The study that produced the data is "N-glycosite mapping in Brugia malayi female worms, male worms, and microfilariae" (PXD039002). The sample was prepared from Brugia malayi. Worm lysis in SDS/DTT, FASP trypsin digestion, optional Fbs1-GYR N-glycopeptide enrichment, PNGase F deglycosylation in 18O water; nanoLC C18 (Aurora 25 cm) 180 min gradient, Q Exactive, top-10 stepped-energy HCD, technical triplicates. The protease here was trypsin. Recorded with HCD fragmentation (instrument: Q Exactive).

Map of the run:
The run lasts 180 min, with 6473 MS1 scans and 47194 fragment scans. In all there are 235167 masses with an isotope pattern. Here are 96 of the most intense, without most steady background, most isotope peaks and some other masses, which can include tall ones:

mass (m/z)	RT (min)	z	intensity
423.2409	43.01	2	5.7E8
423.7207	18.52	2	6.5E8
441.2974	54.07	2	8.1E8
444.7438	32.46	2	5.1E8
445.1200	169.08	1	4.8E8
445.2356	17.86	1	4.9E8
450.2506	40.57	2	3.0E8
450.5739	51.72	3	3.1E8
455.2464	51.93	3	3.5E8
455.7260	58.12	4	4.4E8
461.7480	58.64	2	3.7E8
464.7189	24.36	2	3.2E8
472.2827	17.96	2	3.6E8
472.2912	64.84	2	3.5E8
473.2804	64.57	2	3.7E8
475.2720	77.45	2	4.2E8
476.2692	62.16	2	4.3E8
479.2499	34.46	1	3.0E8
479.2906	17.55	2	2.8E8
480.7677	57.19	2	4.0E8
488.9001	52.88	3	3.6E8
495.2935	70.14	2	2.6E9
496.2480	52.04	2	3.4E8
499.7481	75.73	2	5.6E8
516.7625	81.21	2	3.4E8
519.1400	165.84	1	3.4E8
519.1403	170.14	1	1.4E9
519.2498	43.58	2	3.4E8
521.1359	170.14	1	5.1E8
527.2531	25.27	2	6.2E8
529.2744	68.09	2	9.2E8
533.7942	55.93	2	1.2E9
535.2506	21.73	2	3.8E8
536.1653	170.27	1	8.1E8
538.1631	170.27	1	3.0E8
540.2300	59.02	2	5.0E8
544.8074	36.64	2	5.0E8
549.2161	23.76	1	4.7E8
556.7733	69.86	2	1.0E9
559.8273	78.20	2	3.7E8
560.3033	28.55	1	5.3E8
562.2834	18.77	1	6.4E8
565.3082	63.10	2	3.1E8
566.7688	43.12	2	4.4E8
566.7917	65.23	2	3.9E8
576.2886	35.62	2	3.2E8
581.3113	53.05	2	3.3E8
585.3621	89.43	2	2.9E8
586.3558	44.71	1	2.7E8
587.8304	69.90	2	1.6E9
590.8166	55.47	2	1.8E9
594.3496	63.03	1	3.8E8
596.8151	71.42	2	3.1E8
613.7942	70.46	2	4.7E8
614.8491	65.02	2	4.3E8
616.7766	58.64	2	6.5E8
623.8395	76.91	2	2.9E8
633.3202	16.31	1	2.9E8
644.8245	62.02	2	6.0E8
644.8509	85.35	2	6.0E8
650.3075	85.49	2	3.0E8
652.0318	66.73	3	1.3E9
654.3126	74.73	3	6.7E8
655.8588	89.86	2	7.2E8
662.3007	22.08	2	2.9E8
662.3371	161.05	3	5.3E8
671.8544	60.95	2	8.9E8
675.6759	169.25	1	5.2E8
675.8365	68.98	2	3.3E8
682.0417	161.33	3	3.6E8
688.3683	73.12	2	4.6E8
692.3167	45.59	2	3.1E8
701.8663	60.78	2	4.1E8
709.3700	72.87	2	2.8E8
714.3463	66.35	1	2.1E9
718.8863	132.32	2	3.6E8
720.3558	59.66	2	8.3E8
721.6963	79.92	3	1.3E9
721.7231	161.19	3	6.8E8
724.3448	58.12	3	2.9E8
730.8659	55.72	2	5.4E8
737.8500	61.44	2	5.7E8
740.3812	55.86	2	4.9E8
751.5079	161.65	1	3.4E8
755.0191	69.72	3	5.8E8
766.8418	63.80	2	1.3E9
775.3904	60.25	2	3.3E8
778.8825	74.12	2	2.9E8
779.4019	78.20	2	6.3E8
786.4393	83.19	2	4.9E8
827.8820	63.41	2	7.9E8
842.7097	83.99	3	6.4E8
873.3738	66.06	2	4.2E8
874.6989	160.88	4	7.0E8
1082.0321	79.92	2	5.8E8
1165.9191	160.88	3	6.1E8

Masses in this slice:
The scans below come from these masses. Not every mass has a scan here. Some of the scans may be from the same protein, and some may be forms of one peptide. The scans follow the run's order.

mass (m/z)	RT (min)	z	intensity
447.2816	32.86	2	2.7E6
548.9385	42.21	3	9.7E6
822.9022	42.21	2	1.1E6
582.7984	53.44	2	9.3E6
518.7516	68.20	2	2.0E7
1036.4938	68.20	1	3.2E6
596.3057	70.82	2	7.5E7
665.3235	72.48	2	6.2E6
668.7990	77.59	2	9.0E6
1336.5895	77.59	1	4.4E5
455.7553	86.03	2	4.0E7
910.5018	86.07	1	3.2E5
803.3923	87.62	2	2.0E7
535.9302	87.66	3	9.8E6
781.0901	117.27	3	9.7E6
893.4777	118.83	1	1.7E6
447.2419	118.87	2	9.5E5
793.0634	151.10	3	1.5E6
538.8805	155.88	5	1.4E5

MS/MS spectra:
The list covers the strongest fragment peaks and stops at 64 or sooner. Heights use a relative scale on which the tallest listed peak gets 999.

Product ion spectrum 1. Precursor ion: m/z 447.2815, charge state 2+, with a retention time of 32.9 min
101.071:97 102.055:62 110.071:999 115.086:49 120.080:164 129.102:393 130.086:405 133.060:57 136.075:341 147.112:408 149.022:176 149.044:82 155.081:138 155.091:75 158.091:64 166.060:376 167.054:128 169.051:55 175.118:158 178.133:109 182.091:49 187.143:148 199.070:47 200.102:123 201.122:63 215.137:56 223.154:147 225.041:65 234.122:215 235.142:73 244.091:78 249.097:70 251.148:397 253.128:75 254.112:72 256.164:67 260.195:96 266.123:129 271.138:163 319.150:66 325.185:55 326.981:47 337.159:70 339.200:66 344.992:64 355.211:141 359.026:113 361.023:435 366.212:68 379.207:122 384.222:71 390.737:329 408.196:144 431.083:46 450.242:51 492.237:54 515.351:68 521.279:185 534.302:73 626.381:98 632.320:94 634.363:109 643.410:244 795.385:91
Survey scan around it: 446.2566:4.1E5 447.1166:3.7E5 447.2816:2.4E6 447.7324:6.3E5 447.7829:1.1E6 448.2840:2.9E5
Fragment ions: [(147.112, "y1 +K"), (260.195, "y2 +L"), (515.351, "y5 +AAL"), (643.410, "y6 +Q"), (390.737, "y7^2+ +H"), (251.148, "b2 +IH"), (379.207, "b3 +Q"), (450.242, "b4 +A"), (521.279, "b5 +A"), (634.363, "b6 +L"), (129.102, "y1-H2O"), (130.086, "y1-NH3"), (626.381, "y6-NH3"), (223.154, "a2"), (256.164, "int AAL"), (271.138, "int QAA"), (337.159, "int HQA"), (384.222, "int QAAL"), (408.196, "int HQAA"), (101.071, "immonium Q"), (110.071, "immonium H")]
Assignment: IHQAALLK
Probability: 0.99
Other possibilities: n/a

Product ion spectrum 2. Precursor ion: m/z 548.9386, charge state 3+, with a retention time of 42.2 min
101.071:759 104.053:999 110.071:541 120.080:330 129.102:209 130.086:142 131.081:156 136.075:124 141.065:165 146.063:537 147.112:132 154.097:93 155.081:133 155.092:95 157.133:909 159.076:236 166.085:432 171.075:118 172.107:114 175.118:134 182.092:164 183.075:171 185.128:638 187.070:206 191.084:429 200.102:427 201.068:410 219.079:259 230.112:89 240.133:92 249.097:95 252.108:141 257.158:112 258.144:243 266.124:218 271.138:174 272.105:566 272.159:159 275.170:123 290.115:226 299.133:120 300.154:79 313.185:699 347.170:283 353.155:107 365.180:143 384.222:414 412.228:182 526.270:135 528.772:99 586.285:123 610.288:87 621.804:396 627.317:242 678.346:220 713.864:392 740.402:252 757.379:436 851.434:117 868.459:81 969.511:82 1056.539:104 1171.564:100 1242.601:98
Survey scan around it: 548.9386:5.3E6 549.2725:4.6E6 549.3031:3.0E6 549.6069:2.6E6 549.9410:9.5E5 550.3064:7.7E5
Fragment ions: [(147.112, "y1 +K"), (275.170, "y2 +Q"), (412.228, "y3 +H"), (526.270, "y4 +N"), (627.317, "y5 +T"), (740.402, "y6 +L"), (868.459, "y7 +Q"), (969.511, "y8 +T"), (1056.539, "y9 +S"), (528.772, "y9^2+"), (1171.564, "y10 +D"), (586.285, "y10^2+"), (1242.601, "y11 +A"), (621.804, "y11^2+"), (678.346, "y12^2+ +I"), (713.864, "y13^2+ +A"), (757.379, "y14^2+ +S"), (219.079, "b2 +MS"), (290.115, "b3 +A"), (129.102, "y1-H2O"), (130.086, "y1-NH3"), (257.158, "y2-H2O"), (258.144, "y2-NH3"), (610.288, "y5-NH3"), (851.434, "y7-NH3"), (201.068, "b2-H2O"), (272.105, "b3-H2O"), (191.084, "a2"), (131.081, "int SA-CO"), (141.065, "int SA-H2O"), (157.133, "int AI-CO"), (159.076, "int SA"), (185.128, "int AI"), (187.070, "int AD"), (230.112, "int TQ"), (252.108, "int NH"), (266.124, "int HQ"), (272.159, "int SAI"), (300.154, "int IAD"), (353.155, "int TNH"), (101.071, "immonium Q"), (104.053, "immonium M"), (110.071, "immonium H")]
Assignment: MSAIADSTQLTNHQK
Probability: 0.99
Other possibilities: n/a

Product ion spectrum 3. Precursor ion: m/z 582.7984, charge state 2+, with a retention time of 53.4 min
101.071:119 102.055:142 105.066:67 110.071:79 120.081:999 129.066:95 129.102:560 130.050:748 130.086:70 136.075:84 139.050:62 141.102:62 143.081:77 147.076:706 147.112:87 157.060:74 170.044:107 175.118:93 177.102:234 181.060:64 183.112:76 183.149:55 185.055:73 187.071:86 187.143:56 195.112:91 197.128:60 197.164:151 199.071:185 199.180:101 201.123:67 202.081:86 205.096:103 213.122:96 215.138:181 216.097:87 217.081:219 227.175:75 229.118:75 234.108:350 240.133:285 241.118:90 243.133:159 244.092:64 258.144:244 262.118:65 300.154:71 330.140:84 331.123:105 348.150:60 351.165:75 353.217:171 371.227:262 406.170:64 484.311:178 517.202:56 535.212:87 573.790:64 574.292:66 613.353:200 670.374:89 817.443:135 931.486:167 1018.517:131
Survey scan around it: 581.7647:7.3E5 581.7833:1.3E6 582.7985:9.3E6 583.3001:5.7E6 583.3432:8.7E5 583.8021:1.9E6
Fragment ions: [(147.076, "y1 +Q"), (234.108, "y2 +S"), (348.150, "y3 +N"), (258.144, "b2 +KE"), (371.227, "b3 +I"), (484.311, "b4 +L"), (613.353, "b5 +E"), (670.374, "b6 +G"), (817.443, "b7 +F"), (931.486, "b8 +N"), (1018.517, "b9 +S"), (129.066, "y1-H2O"), (130.050, "y1-NH3"), (216.097, "y2-H2O"), (217.081, "y2-NH3"), (330.140, "y3-H2O"), (331.123, "y3-NH3"), (535.212, "y5-NH3"), (240.133, "b2-H2O"), (241.118, "b2-NH3"), (353.217, "b3-H2O"), (573.790, "prec-H2O^2+"), (177.102, "int GF-CO"), (187.071, "int EG"), (199.180, "int IL-CO"), (202.081, "int NS"), (205.096, "int GF"), (215.138, "int EI-CO"), (227.175, "int IL"), (243.133, "int EI"), (262.118, "int FN"), (300.154, "int LEG"), (406.170, "int GFNS"), (101.071, "immonium Q"), (102.055, "immonium E"), (120.081, "immonium F"), (574.292, "prec-H2O^2+ isotope")]
Assignment: KEILEGFNSQ
Probability: 0.99
Other possibilities: n/a

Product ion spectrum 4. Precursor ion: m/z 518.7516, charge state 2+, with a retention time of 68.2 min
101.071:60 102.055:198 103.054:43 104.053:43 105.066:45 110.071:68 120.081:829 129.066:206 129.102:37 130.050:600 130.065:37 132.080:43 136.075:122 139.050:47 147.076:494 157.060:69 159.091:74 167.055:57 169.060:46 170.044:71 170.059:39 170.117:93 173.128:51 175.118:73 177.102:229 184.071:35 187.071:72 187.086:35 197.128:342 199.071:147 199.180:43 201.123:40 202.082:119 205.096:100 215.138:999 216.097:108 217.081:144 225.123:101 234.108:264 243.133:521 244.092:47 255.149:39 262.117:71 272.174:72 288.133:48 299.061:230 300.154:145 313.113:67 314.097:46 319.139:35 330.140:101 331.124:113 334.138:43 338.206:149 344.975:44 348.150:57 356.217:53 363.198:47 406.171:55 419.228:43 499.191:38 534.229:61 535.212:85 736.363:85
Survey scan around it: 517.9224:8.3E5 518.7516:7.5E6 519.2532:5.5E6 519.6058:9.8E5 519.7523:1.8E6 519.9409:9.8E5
Relative to scan 3, this peptide measures about 128.09 Da lighter. Recurring here: scan 3's y1, y2 and y3. Shifted by that mass: scan 3's b3 to 243.133 (b2 here), b4 to 356.217 (b3 here).
Fragment ions: [(147.076, "y1 +Q"), (234.108, "y2 +S"), (348.150, "y3 +N"), (243.133, "b2 +EI"), (356.217, "b3 +L"), (129.066, "y1-H2O"), (130.050, "y1-NH3"), (216.097, "y2-H2O"), (217.081, "y2-NH3"), (330.140, "y3-H2O"), (331.124, "y3-NH3"), (534.229, "y5-H2O"), (535.212, "y5-NH3"), (225.123, "b2-H2O"), (338.206, "b3-H2O"), (102.055, "a1"), (215.138, "a2"), (169.060, "int EG-H2O"), (177.102, "int GF-CO"), (184.071, "int NS-H2O"), (187.071, "int EG"), (202.082, "int NS"), (205.096, "int GF"), (262.117, "int FN"), (300.154, "int LEG"), (319.139, "int GFN"), (334.138, "int EGF"), (406.171, "int GFNS"), (101.071, "immonium Q"), (120.081, "immonium F")]
Assignment: EILEGFNSQ
Probability: 0.99
Other possibilities: n/a

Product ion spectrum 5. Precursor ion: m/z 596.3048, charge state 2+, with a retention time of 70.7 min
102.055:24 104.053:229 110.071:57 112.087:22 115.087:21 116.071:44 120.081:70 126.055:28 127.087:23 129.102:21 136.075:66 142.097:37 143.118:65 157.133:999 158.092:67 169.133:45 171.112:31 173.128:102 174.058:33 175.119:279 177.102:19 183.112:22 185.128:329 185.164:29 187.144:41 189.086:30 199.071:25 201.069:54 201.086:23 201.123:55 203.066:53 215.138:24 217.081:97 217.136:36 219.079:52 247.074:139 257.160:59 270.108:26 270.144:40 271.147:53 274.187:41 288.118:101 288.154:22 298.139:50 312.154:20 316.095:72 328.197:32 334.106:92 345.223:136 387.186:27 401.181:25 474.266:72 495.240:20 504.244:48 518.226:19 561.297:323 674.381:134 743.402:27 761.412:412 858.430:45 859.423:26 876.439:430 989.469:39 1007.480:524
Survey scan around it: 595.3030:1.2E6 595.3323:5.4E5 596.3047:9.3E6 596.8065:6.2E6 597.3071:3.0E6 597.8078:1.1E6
Fragment ions: [(175.119, "y1 +R"), (274.187, "y2 +V"), (345.223, "y3 +A"), (474.266, "y4 +E"), (561.297, "y5 +S"), (674.381, "y6 +L"), (761.412, "y7 +S"), (876.439, "y8 +D"), (1007.480, "y9 +M"), (504.244, "y9^2+"), (185.128, "b2 +AI"), (518.226, "b5 +MDS"), (158.092, "y1-NH3"), (257.160, "y2-NH3"), (328.197, "y3-NH3"), (743.402, "y7-H2O"), (858.430, "y8-H2O"), (989.469, "y9-H2O"), (495.240, "y9-H2O^2+"), (157.133, "a2"), (143.118, "int AV-CO"), (171.112, "int AV"), (173.128, "int SL-CO"), (183.112, "int SL-H2O"), (189.086, "int SE-CO"), (199.071, "int SE-H2O"), (201.086, "int EA"), (201.123, "int SL"), (203.066, "int DS"), (217.081, "int SE"), (219.079, "int MD-CO"), (247.074, "int MD"), (270.108, "int SEA-H2O"), (270.144, "int SLS-H2O"), (288.118, "int SEA"), (288.154, "int SLS"), (316.095, "int MDS-H2O"), (334.106, "int MDS"), (387.186, "int SEAV"), (102.055, "immonium E"), (104.053, "immonium M"), (112.087, "immonium R-NH3")]
Assignment: AIMDSLSEAVR
Probability: 0.99
Other possibilities: n/a

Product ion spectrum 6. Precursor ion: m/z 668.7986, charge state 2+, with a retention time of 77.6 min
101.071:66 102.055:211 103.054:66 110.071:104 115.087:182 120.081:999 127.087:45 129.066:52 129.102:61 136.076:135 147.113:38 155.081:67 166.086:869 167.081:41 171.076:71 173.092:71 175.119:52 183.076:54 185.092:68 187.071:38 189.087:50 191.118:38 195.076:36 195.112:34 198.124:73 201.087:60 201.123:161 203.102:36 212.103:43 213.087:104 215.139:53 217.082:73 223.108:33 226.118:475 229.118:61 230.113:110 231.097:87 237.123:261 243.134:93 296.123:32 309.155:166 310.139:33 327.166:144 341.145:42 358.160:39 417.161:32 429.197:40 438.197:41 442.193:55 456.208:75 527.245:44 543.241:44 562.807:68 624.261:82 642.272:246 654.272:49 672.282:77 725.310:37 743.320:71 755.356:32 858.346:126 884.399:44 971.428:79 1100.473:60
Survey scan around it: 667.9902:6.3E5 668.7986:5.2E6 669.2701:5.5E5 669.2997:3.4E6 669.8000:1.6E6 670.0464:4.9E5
Fragment ions: [(166.086, "y1 +F"), (237.123, "y2 +A"), (217.082, "b2 +TD"), (442.193, "b4 +PQ"), (543.241, "b5 +T"), (672.282, "b6 +E"), (743.320, "b7 +A"), (858.346, "b8 +D"), (971.428, "b9 +I"), (1100.473, "b10 +E"), (296.123, "b3-H2O"), (654.272, "b6-H2O"), (725.310, "b7-H2O"), (189.087, "a2"), (173.092, "int EA-CO"), (183.076, "int EA-H2O"), (185.092, "int DP-CO"), (187.071, "int AD"), (198.124, "int PQ-CO"), (201.087, "int EA"), (201.123, "int DI-CO"), (203.102, "int TE-CO"), (212.103, "int QT-H2O"), (213.087, "int DP"), (215.139, "int IE-CO"), (226.118, "int PQ"), (229.118, "int DI"), (230.113, "int QT"), (231.097, "int TE"), (243.134, "int IE"), (309.155, "int PQT-H2O"), (327.166, "int PQT"), (341.145, "int DPQ"), (358.160, "int DIE"), (417.161, "int TEAD"), (429.197, "int EADI"), (456.208, "int PQTE"), (527.245, "int PQTEA"), (642.272, "int PQTEAD"), (101.071, "immonium Q"), (102.055, "immonium E"), (120.081, "immonium F")]
Assignment: TDPQTEADIEAF
Probability: 0.99
Other possibilities: n/a

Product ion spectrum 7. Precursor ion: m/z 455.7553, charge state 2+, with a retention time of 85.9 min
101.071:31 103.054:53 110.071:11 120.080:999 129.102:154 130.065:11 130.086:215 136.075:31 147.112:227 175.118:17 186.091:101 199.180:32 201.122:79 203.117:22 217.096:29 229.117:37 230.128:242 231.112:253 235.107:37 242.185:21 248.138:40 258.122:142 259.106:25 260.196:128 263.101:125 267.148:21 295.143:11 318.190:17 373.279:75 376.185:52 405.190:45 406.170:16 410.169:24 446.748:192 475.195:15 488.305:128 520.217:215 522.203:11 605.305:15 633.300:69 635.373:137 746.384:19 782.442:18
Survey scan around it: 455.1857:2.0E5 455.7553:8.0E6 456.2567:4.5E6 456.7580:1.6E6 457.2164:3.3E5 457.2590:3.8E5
Fragment ions: [(147.112, "y1 +K"), (260.196, "y2 +L"), (373.279, "y3 +L"), (488.305, "y4 +D"), (635.373, "y5 +F"), (318.190, "y5^2+"), (782.442, "y6 +F"), (129.102, "y1-H2O"), (130.086, "y1-NH3"), (242.185, "y2-H2O"), (258.122, "b2-H2O"), (259.106, "b2-NH3"), (405.190, "b3-H2O"), (406.170, "b3-NH3"), (520.217, "b4-H2O"), (633.300, "b5-H2O"), (746.384, "b6-H2O"), (101.071, "a1"), (248.138, "a2"), (446.748, "prec-H2O^2+"), (201.122, "int DL-CO"), (229.117, "int DL"), (235.107, "int FD-CO"), (263.101, "int FD"), (267.148, "int FF-CO"), (295.143, "int FF"), (376.185, "int FDL"), (410.169, "int FFD"), (120.080, "immonium F")]
Assignment: QFFDLLK
Probability: 0.99
Other possibilities: n/a

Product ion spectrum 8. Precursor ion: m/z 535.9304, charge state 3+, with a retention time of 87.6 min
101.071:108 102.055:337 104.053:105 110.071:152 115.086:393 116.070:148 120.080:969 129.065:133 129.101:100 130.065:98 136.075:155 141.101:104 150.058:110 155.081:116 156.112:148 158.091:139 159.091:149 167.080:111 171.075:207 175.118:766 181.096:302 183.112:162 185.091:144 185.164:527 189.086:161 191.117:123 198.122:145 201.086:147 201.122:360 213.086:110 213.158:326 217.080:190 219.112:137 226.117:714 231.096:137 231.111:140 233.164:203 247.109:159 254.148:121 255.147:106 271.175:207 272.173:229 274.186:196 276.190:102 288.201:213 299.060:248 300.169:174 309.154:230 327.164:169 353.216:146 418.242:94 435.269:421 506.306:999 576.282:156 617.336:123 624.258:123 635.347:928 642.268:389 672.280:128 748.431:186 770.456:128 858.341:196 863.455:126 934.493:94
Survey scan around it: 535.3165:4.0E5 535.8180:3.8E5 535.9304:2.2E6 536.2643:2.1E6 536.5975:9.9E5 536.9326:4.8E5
Relative to scan 6, the neutral mass is about 269.19 Da heavier. Shared peaks include scan 6's b2, b6 and b8. Shifted by that mass: that scan's y1 to 435.269 (y3 here), y2 to 506.306 (y4 here).
Fragment ions: [(175.118, "y1 +R"), (288.201, "y2 +I"), (435.269, "y3 +F"), (506.306, "y4 +A"), (635.347, "y5 +E"), (748.431, "y6 +I"), (863.455, "y7 +D"), (934.493, "y8 +A"), (217.080, "b2 +TD"), (672.280, "b6"), (858.341, "b8 +AD"), (158.091, "y1-NH3"), (271.175, "y2-NH3"), (418.242, "y3-NH3"), (617.336, "y5-H2O"), (189.086, "a2"), (309.154, "int PQT-H2O"), (327.164, "int PQT"), (642.268, "int PQTEAD"), (101.071, "immonium Q"), (102.055, "immonium E"), (120.080, "immonium F")]
Assignment: TDPQTEADIEAFIR
Probability: 0.99
Other possibilities: n/a

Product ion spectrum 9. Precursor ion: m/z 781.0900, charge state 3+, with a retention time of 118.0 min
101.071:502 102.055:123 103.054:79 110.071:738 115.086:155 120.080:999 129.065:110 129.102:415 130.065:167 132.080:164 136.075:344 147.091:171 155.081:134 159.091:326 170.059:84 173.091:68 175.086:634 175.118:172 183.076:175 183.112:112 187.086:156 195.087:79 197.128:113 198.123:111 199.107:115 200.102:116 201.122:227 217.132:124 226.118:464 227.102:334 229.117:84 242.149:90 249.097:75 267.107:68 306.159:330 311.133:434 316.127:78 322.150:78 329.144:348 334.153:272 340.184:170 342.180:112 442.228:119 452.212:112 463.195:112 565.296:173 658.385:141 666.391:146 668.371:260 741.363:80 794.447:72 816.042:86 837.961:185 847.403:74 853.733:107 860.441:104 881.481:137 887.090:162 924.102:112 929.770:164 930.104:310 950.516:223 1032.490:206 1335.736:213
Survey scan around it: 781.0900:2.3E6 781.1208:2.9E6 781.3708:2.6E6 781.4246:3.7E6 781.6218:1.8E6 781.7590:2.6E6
Fragment ions: [(666.391, "y6"), (794.447, "y8 +GA"), (881.481, "y9 +S"), (1335.736, "y13"), (668.371, "y13^2+"), (837.961, "y16^2+ +PEI"), (950.516, "y18^2+ +PQ"), (329.144, "b3 +EAQ"), (442.228, "b4 +L"), (129.102, "y1-H2O"), (183.076, "b2-H2O"), (311.133, "b3-H2O"), (102.055, "a1"), (173.091, "a2"), (226.118, "int GAP"), (322.150, "int PSH"), (340.184, "int PEI"), (342.180, "int PPF"), (452.212, "int PQPE"), (565.296, "int PQPEI"), (101.071, "immonium Q"), (110.071, "immonium H"), (120.080, "immonium F")]
Assignment: EAQLPQPEIPPFLSGAPSHVVK
Probability: 0.90
Other possibilities: n/a

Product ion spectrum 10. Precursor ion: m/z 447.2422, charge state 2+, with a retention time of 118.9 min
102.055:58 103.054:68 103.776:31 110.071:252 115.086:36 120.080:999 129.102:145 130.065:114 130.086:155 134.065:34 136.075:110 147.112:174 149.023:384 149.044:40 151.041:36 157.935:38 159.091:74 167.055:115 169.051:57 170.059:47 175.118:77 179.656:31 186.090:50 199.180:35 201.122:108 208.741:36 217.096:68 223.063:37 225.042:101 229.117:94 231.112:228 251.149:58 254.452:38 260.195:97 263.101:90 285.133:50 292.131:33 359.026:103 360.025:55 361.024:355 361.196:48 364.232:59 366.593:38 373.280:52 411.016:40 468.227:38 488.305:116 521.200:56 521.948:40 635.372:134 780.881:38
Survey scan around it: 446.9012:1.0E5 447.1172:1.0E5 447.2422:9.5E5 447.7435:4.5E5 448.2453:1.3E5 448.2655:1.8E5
Relative to scan 7, the neutral mass is about 17.03 Da lighter. Shared peaks include that scan's y1, y2, y3, y4 and y5.
Fragment ions: [(147.112, "y1 +K"), (260.195, "y2 +L"), (373.280, "y3 +L"), (488.305, "y4 +D"), (635.372, "y5 +F"), (521.200, "b4"), (129.102, "y1-H2O"), (130.086, "y1-NH3"), (231.112, "a2"), (120.080, "immonium F")]
Assignment: (-17.03)-QFFDLLK
Probability: 0.99
Other possibilities: n/a

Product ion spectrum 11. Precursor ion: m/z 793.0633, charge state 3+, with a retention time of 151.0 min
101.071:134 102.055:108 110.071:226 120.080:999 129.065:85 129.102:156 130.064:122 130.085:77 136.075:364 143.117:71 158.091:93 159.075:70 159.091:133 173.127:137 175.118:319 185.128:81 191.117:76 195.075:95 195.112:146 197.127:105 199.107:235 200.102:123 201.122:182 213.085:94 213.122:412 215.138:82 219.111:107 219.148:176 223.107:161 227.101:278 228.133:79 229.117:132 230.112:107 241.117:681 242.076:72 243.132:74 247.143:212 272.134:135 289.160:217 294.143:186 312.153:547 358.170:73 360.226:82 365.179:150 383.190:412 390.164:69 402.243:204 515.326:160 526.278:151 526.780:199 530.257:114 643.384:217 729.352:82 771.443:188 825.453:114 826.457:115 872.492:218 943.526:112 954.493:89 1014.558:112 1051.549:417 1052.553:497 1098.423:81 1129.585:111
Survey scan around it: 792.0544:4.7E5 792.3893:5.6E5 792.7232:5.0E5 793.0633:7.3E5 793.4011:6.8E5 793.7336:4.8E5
Fragment ions: no assignments
Assignment: no confident match

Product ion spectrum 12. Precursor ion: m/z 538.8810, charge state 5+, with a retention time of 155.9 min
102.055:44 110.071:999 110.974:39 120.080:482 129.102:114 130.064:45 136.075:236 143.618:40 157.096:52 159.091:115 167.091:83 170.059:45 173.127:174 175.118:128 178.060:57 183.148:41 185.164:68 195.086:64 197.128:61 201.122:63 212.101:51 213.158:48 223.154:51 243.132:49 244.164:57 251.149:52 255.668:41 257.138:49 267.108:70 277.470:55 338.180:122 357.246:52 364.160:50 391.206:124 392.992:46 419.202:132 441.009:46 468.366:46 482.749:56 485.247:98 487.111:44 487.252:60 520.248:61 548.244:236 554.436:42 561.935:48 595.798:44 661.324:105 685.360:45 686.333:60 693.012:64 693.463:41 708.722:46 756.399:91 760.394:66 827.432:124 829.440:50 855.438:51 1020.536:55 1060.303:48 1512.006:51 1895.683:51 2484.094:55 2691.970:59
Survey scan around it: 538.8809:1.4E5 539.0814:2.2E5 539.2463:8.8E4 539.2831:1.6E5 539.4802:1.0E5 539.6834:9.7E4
Fragment ions: [(175.118, "y1 +R"), (338.180, "y2 +Y"), (485.247, "y3 +F"), (685.360, "y5 +SL"), (756.399, "y6 +A"), (827.432, "y7 +A"), (482.749, "y8^2+ +H"), (595.798, "y10^2+ +PE"), (243.132, "b2 +EL"), (419.202, "b4-H2O"), (548.244, "b5-H2O"), (661.324, "b6-H2O"), (760.394, "b7-H2O"), (1020.536, "b9-H2O"), (102.055, "a1"), (167.091, "int GH-CO"), (173.127, "int SL-CO"), (185.164, "int LV-CO"), (195.086, "int GH"), (201.122, "int SL"), (213.158, "int LV"), (223.154, "int HL-CO"), (251.149, "int HL"), (267.108, "int HE"), (364.160, "int PEH"), (110.071, "immonium H"), (120.080, "immonium F"), (136.075, "immonium Y")]
Assignment: ELGHELVLFHLPDPEHAASLFYR
Probability: 0.90
Other possibilities: n/a

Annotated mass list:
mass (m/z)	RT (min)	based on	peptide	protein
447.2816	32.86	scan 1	IHQAALLK	Bm2001 (A0A1P6BST3)
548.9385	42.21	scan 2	MSAIADSTQLTNHQK	Bm2001 (A0A1P6BST3)
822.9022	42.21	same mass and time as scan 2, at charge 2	MSAIADSTQLTNHQK	Bm2001 (A0A1P6BST3)
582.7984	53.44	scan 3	KEILEGFNSQ	Bm2001 (A0A1P6BST3)
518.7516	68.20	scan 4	EILEGFNSQ	Bm2001 (A0A1P6BST3)
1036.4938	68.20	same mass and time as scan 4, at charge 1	EILEGFNSQ	Bm2001 (A0A1P6BST3)
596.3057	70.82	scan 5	AIMDSLSEAVR	Bm2001 (A0A1P6BST3)
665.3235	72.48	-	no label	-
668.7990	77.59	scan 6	TDPQTEADIEAF	Bm2001 (A0A1P6BST3)
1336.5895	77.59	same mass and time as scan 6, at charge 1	TDPQTEADIEAF	Bm2001 (A0A1P6BST3)
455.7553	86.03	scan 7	QFFDLLK	Bm2001 (A0A1P6BST3)
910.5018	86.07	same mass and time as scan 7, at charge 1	QFFDLLK	Bm2001 (A0A1P6BST3)
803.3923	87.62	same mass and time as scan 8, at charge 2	TDPQTEADIEAFIR	Bm2001 (A0A1P6BST3)
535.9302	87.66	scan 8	TDPQTEADIEAFIR	Bm2001 (A0A1P6BST3)
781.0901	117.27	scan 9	EAQLPQPEIPPFLSGAPSHVVK	Bm2001 (A0A1P6BST3)
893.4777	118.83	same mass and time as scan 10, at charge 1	(-17.03)-QFFDLLK	Bm2001 (A0A1P6BST3)
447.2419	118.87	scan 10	(-17.03)-QFFDLLK	Bm2001 (A0A1P6BST3)
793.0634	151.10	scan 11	no label	-
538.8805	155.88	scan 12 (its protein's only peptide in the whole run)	ELGHELVLFHLPDPEHAASLFYR	Bm6873 (A0A4E9EUY6) (rests on one peptide)

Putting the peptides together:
- Scans 1, 2, 3, 4, 5, 6, 7, 8, 9 and 10: 9 peptides of Bm2001 (Bm2001, A0A1P6BST3). These scans cover residues 20-48, 54-67, 94-101, 113-127 and 133-153 of its 153 residues.